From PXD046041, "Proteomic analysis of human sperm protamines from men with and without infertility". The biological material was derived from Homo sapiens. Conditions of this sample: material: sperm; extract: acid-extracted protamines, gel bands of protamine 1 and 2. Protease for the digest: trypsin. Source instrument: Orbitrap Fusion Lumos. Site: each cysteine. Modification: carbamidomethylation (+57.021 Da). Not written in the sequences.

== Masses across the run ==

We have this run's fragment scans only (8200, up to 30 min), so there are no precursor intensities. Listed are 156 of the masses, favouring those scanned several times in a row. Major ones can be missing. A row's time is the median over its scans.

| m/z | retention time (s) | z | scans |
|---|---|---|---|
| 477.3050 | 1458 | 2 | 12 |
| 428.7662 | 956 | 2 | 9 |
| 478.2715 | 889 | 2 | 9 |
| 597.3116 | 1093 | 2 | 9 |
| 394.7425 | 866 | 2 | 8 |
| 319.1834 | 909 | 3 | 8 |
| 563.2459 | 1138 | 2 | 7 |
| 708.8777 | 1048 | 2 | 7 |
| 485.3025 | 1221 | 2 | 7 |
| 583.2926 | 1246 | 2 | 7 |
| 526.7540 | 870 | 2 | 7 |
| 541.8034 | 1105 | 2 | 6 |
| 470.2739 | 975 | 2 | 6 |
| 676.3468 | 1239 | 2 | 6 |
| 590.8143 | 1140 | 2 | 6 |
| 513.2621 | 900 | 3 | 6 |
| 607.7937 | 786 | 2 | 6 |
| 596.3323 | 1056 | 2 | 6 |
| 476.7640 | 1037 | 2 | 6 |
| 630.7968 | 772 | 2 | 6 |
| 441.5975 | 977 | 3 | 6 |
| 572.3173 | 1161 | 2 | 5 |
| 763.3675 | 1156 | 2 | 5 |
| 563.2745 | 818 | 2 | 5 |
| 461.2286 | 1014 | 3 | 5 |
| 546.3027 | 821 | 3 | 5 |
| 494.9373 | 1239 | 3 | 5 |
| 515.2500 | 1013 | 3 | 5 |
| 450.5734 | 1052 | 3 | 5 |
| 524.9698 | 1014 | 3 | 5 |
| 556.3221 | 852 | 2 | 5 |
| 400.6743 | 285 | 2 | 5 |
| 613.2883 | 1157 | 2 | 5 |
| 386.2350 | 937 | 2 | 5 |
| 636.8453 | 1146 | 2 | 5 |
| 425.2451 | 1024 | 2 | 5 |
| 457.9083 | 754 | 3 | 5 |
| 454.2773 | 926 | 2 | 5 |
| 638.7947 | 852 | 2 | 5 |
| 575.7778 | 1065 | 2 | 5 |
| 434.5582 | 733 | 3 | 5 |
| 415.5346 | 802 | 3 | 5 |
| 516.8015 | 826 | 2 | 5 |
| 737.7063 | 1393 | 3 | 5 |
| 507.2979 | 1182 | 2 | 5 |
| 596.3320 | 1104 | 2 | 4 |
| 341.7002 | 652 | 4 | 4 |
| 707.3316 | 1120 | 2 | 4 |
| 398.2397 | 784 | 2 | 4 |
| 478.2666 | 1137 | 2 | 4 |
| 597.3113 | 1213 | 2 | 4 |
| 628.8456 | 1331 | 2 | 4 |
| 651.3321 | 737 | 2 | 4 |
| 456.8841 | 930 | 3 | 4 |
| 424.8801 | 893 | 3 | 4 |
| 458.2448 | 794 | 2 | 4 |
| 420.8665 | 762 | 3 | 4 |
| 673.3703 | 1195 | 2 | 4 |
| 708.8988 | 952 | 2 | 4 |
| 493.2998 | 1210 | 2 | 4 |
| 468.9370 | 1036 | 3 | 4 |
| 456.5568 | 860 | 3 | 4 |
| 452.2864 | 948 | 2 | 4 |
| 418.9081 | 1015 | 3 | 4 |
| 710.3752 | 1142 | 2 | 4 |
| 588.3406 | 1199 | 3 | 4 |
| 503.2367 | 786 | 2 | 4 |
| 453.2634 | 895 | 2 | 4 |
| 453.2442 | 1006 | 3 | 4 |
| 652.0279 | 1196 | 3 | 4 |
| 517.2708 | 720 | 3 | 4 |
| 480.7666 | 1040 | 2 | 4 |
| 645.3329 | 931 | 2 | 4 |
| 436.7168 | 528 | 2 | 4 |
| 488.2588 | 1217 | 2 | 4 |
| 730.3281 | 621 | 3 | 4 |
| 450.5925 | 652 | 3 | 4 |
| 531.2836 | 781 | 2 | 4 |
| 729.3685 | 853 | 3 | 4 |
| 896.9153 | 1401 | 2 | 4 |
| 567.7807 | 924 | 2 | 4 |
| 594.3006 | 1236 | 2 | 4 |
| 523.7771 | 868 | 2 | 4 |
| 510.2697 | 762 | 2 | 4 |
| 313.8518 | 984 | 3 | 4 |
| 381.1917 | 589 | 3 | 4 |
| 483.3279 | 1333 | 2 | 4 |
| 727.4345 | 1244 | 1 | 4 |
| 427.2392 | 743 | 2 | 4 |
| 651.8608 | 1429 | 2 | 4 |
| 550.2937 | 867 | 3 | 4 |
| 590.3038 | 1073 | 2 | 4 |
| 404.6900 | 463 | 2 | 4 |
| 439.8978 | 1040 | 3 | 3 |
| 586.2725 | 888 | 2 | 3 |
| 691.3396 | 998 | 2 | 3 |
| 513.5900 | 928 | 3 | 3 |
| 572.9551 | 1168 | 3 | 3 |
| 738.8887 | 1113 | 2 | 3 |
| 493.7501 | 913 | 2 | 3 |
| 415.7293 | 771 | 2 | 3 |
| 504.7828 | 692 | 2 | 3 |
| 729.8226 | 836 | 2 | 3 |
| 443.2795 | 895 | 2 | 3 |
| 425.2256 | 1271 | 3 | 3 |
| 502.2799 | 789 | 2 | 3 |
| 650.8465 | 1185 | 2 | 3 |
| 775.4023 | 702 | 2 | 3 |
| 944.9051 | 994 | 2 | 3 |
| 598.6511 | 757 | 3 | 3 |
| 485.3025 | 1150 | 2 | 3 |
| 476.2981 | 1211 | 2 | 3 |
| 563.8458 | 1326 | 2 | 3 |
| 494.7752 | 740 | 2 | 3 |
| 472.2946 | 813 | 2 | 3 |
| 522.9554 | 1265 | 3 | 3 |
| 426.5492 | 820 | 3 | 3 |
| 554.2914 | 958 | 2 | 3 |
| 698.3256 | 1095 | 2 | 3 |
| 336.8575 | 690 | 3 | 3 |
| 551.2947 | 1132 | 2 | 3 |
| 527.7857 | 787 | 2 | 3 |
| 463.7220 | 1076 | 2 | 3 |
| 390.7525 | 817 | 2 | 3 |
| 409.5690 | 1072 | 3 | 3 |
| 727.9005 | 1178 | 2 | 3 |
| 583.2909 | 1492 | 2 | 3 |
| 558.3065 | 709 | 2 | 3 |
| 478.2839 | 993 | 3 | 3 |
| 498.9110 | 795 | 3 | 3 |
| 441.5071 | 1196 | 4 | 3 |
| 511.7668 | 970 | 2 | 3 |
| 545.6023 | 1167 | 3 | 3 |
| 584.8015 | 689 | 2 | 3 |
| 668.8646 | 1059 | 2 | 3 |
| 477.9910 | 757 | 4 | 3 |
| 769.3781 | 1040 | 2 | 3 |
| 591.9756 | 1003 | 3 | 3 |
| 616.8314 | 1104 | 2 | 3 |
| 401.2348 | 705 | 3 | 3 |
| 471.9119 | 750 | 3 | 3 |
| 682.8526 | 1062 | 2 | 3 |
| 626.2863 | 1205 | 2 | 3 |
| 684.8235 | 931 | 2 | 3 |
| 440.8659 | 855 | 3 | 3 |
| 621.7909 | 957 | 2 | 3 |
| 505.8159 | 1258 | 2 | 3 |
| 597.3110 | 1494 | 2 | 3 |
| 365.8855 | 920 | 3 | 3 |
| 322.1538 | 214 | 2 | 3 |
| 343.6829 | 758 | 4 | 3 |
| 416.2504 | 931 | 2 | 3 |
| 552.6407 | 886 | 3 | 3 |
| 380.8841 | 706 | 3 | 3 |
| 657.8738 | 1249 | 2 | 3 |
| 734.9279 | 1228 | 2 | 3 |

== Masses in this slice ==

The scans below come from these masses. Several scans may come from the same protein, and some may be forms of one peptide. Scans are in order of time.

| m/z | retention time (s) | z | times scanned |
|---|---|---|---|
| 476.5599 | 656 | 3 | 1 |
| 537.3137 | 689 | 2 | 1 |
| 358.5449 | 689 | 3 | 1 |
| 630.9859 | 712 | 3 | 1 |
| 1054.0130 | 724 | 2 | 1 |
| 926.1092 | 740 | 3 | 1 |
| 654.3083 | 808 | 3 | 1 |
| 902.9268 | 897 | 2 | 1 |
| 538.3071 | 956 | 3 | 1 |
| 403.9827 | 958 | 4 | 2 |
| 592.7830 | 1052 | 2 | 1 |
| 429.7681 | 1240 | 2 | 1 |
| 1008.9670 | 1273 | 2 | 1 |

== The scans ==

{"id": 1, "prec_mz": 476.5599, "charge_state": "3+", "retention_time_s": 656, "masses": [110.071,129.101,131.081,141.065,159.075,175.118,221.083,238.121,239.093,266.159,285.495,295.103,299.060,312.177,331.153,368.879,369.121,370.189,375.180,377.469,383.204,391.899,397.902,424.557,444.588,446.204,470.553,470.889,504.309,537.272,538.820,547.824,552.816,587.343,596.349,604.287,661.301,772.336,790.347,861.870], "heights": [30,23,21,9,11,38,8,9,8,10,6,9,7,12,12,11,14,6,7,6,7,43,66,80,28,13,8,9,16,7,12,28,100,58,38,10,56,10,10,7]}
Assigned peaks:
immonium H	110.071
y1+	175.118
y3++	238.121
b2+	266.159
y2+	312.177
y5++	331.153
b7-H2O++	375.180
y7++	446.204
precursor-H2O+++	470.553
precursor-NH3+++	470.889
b5+	537.272
y4+	604.287
y5+	661.301
y6-H2O+	772.336
y6+	790.347
Proposed peptide: HKVGDTEGEYHR (0.99)

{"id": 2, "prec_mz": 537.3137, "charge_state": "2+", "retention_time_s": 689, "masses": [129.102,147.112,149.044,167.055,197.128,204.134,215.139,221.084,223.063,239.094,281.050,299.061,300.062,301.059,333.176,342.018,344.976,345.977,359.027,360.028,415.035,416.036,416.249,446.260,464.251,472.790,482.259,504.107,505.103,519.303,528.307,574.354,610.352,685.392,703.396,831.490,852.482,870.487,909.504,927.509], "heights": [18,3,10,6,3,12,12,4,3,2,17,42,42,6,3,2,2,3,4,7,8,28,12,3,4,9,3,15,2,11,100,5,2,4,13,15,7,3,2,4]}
Assigned peaks:
y1-H2O+	129.102
y1+	147.112
y2+	204.134
a2+	215.139
y3+	333.176
y7++	416.249
y4+	446.260
y8++	472.790
b4-H2O+	482.259
precursor-H2O++	528.307
y5+	574.354
b5-H2O+	610.352
y6-H2O+	685.392
y6+	703.396
y7+	831.490
b7-H2O+	852.482
b7+	870.487
b8-H2O+	909.504
b8+	927.509
Proposed peptide: EIKEKLEGK (0.99)

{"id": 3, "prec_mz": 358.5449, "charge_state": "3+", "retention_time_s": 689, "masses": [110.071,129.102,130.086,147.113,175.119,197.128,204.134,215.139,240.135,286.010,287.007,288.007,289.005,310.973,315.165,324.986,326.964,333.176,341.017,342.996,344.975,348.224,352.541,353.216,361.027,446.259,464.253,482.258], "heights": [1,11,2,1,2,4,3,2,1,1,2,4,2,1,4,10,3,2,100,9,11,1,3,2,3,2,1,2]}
Same neutral mass as scan 2, in a different charge state and at about the same time. Recurring here: that scan's y1+, y2+, y3+ and y4+.
Assigned peaks:
y1-H2O+	129.102
y1-NH3+	130.086
y1+	147.113
y2+	204.134
a2+	215.139
y3-H2O+	315.165
y3+	333.176
precursor-H2O+++	352.541
b3-H2O+	353.216
y4+	446.259
b4-H2O+	482.258
Proposed peptide: EIKEKLEGK (0.90)

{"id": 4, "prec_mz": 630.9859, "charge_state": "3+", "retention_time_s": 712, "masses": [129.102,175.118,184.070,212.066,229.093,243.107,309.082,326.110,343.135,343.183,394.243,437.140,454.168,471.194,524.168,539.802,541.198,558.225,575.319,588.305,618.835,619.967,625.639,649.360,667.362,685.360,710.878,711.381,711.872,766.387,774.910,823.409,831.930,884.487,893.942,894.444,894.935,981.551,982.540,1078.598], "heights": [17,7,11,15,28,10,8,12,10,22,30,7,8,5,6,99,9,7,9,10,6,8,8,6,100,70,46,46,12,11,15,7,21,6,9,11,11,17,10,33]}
Assigned peaks:
y1+	175.118
b2-NH3+	212.066
b2+	229.093
NQ internal	243.107
b3-NH3+	326.110
b3+	343.135
y6++	343.183
PPAK internal	394.243
b4-NH3+	454.168
b4+	471.194
y10++	539.802
b5-NH3+	541.198
b5+	558.225
y11++	575.319
y5+	588.305
y12++	618.835
y13++	667.362
y6+	685.360
y14++	710.878
y14++ M+1	711.381
y15-NH3++	766.387
y15++	774.910
y16-NH3++	823.409
y16++	831.930
y8+	884.487
y9+	981.551
y10+	1078.598
Proposed peptide: NNNQSPSAPPAKPPSTQR (0.99)

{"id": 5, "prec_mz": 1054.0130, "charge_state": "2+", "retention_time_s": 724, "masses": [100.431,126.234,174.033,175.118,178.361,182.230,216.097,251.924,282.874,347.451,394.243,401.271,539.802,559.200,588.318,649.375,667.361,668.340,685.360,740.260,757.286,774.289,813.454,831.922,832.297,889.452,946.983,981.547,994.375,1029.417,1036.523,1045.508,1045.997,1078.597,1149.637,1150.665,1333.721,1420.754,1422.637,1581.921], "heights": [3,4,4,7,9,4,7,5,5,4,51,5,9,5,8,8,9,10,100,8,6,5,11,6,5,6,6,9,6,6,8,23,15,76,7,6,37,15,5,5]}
Compared with scan 4, this peptide measures about 216.08 Da heavier. Shared peaks include that scan's y1+, y5+, y6+, y9+, y10+, y10++, y13++ and y16++. Moved by the same mass: scan 4's b3+ to 559.200 (b5+ here), b5+ to 774.289 (b7+ here).
Assigned peaks:
y1+	175.118
b2+	216.097
PPAK internal	394.243
y10++	539.802
b5+	559.200
y5+	588.318
y13++	667.361
y6-NH3+	668.340
y6+	685.360
b7+	774.289
y7+	813.454
y16++	831.922
y17++	889.452
y9+	981.547
b10+	1029.417
precursor-NH3++	1045.508
y10+	1078.597
y11+	1149.637
y13+	1333.721
y14+	1420.754
b14+	1422.637
Proposed peptide: NTNN[Deamidated]NQSPSAPPAKPPSTQR (0.65); else NTN[Deamidated]NNQSPSAPPAKPPSTQR (0.15); else NTNNN[Deamidated]QSPSAPPAKPPSTQR (0.15)

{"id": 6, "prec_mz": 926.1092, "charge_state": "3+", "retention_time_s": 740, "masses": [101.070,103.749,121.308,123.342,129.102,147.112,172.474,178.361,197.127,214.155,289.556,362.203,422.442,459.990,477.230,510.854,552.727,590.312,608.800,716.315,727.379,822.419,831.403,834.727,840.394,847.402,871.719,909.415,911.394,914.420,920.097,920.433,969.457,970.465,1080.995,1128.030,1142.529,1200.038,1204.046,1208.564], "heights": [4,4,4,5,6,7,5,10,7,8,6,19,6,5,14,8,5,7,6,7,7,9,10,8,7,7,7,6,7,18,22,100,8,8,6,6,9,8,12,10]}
Assigned peaks:
a1+	101.070
y1-H2O+	129.102
y1+	147.112
a2+	214.155
y3+	362.203
y4+	477.230
y5+	590.312
y6+	727.379
b7+	822.419
precursor-H2O+++	920.097
precursor-NH3+++	920.433
y8+	970.465
Proposed peptide: QLESHRAPGPSTCQKEN[Deamidated]QHLDSQK (0.45); else QLESHRAPGPSTCQKENQHLDSQK picked at isotope +1 (0.15); else QLESHRAPGPSTCQKENQ[Deamidated]HLDSQK (0.15); else QLESHRAPGPSTCQ[Deamidated]KENQHLDSQK (0.10)

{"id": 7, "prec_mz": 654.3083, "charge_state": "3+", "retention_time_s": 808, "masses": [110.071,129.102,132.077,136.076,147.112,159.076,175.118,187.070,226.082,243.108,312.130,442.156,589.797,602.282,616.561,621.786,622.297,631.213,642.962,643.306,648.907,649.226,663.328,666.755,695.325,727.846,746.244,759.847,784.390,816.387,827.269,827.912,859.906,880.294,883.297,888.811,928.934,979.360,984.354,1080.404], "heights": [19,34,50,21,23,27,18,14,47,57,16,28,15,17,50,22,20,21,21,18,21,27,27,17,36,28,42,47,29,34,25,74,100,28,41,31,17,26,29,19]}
Assigned peaks:
y1+	175.118
b2-NH3+	226.082
b2+	243.108
b3-H2O+	312.130
y10-CH4SO++	589.797
y10++	621.786
y11-CH4SO++	663.328
y11++	695.325
y12-CH4SO++	727.846
y12++	759.847
y13-CH4SO++	784.390
y13++	816.387
y14++	859.906
Proposed peptide: NQSLEFSTM[Oxidation]KAEM[Oxidation]KER (0.90)

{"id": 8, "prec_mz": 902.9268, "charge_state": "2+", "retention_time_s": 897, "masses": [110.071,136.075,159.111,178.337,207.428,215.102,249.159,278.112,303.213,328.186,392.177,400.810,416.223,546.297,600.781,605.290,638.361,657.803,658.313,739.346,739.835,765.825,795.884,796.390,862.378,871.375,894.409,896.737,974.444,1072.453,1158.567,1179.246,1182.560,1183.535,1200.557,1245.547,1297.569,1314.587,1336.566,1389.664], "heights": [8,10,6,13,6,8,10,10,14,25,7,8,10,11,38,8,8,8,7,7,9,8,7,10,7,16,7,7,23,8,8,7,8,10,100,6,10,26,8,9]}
Assigned peaks:
immonium Y	136.075
b2+	215.102
YN internal	278.112
y2+	303.213
b3+	328.186
DLY internal	392.177
y4+	546.297
y10++	600.781
b5+	605.290
y11++	657.803
b8-NH3+	871.375
precursor-NH3++	894.409
y10-NH3+	1183.535
y10+	1200.557
y11-NH3+	1297.569
y11+	1314.587
Proposed peptide: VDLYNPEGQQDQDRK (0.90)

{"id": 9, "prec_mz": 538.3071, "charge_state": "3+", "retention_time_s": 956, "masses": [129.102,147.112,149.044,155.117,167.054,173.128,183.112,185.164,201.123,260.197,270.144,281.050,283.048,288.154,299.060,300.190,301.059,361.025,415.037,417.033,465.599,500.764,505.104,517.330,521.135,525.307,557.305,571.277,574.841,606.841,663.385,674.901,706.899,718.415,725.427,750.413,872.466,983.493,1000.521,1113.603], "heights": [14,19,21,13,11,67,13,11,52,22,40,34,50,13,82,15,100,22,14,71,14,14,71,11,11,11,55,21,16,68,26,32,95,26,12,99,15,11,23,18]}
Assigned peaks:
y1-H2O+	129.102
y1+	147.112
a2+	173.128
b2-H2O+	183.112
b2+	201.123
y2+	260.197
b3-H2O+	270.144
b3+	288.154
SLV internal	300.190
y8++	500.764
y4+	517.330
y9-CH4SO++	525.307
y9++	557.305
y10-CH4SO++	574.841
y10++	606.841
y11++	663.385
y12-CH4SO++	674.901
y12++	706.899
y13-CH4SO++	718.415
y6+	725.427
y13++	750.413
y7+	872.466
y8-NH3+	983.493
y8+	1000.521
y9+	1113.603
Proposed peptide: LSSLVIQM[Oxidation]AHKEIK (0.99)

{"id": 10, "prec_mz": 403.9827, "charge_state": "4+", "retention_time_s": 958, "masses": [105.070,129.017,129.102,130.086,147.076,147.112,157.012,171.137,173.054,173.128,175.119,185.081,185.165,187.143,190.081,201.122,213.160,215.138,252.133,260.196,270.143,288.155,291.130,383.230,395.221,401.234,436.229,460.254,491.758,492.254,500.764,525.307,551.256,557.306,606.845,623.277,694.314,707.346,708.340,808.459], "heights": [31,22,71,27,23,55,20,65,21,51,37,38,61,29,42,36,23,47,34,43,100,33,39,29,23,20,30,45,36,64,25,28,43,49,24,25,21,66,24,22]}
The same neutral mass as scan 9, in a different charge state and at about the same time. Shared peaks include that scan's b2+, b3+, y1+, y2+, y8++, y9++ and y10++.
Assigned peaks:
y1-H2O+	129.102
y1-NH3+	130.086
y1+	147.112
a2+	173.128
b2+	201.122
y2+	260.196
b3-H2O+	270.143
b3+	288.155
b4-H2O+	383.230
b4+	401.234
y8-H2O++	491.758
y8-NH3++	492.254
y8++	500.764
y9-CH4SO++	525.307
y9++	557.306
y10++	606.845
Proposed peptide: LSSLVIQM[Oxidation]AHKEIK (0.99)

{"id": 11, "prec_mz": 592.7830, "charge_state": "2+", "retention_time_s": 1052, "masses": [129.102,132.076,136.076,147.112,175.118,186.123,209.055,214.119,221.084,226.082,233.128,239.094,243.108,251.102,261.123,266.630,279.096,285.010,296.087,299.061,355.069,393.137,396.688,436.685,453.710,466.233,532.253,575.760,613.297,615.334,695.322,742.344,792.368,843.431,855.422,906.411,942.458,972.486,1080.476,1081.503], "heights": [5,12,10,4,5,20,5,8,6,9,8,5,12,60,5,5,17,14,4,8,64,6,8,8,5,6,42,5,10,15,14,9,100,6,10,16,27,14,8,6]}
Assigned peaks:
y1-H2O+	129.102
y1+	147.112
b2-NH3+	226.082
b2+	243.108
y2-NH3+	261.123
y4+	466.233
y5+	613.297
y6+	742.344
y7+	855.422
y8+	942.458
Proposed peptide: NQSLEFSTMK (0.99)

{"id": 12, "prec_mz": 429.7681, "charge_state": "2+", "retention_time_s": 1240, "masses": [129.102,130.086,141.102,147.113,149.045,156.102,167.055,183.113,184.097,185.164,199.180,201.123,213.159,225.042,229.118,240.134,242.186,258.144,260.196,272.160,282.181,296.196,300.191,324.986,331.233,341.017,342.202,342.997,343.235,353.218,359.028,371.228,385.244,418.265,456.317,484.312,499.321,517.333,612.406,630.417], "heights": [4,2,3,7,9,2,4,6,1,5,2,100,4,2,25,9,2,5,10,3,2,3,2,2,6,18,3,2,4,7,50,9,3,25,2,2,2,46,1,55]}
Assigned peaks:
y1-H2O+	129.102
y1-NH3+	130.086
y1+	147.113
IV-CO internal	185.164
a2+	201.123
IV internal	213.159
b2+	229.118
VSA-H2O internal	240.134
y2-H2O+	242.186
VSA internal	258.144
y2+	260.196
SAL internal	272.160
IVS-H2O internal	282.181
IVS internal	300.191
y3+	331.233
b3+	342.202
IVSA internal	371.228
y4+	418.265
y5-H2O+	499.321
y5+	517.333
y6-H2O+	612.406
y6+	630.417
Proposed peptide: DLIVSALK (0.99)

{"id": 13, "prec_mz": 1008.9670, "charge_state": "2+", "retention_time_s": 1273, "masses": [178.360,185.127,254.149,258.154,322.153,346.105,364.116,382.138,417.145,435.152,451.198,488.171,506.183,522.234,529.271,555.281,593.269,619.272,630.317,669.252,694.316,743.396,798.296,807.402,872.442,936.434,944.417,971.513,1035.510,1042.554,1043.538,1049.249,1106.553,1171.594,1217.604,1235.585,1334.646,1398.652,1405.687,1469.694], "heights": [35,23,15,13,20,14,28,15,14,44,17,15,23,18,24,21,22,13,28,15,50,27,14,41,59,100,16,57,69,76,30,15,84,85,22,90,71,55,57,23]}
Assigned peaks:
b2+	185.127
b3-H2O+	254.149
y2-CH4SO+	258.154
y2+	322.153
SEM[Oxidation]-H2O internal	346.105
SEM[Oxidation] internal	364.116
ASEM[Oxidation] internal	435.152
y3+	451.198
y4+	522.234
y5-CH4SO+	529.271
y5+	593.269
b6+	619.272
y6-CH4SO+	630.317
y6+	694.316
y7+	807.402
y8-CH4SO+	872.442
y8+	936.434
y9-CH4SO+	971.513
y9+	1035.510
y10-CH4SO+	1042.554
y10+	1106.553
y11-CH4SO+	1171.594
y11+	1235.585
y12-CH4SO+	1334.646
y12+	1398.652
y13-CH4SO+	1405.687
y13+	1469.694
Proposed peptide: IASEM[Oxidation]AYEAVELTAAEM[Oxidation]R (0.99)

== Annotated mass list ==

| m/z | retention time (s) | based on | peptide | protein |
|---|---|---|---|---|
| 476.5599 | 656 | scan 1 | HKVGDTEGEYHR | AKAP4 |
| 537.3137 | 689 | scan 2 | EIKEKLEGK | AKAP4 |
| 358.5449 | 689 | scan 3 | EIKEKLEGK | AKAP4 |
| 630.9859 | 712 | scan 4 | NNNQSPSAPPAKPPSTQR | AKAP4 |
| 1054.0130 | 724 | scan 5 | NTNN[Deamidated]NQSPSAPPAKPPSTQR (site uncertain) | AKAP4 |
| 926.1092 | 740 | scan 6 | QLESHRAPGPSTCQKEN[Deamidated]QHLDSQK (uncertain) | AKAP4 |
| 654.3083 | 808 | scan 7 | NQSLEFSTM[Oxidation]KAEM[Oxidation]KER | AKAP4 |
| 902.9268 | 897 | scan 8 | VDLYNPEGQQDQDRK | AKAP4 |
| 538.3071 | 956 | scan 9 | LSSLVIQM[Oxidation]AHKEIK | AKAP4 |
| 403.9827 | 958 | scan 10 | LSSLVIQM[Oxidation]AHKEIK | AKAP4 |
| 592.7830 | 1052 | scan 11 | NQSLEFSTMK | AKAP4 |
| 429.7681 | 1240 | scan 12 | DLIVSALK | AKAP4 |
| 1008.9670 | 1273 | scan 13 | IASEM[Oxidation]AYEAVELTAAEM[Oxidation]R | AKAP4 |

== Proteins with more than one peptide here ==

- Scans 1, 2, 3, 4, 5, 6, 7, 8, 9, 10, 11, 12 and 13: 11 peptides of A-kinase anchor protein 4 (AKAP4, Q5JQC9). These scans cover residues 26-40, 138-149, 184-203, 224-243, 270-287, 462-477, 543-550 and 600-623 of its 854 residues.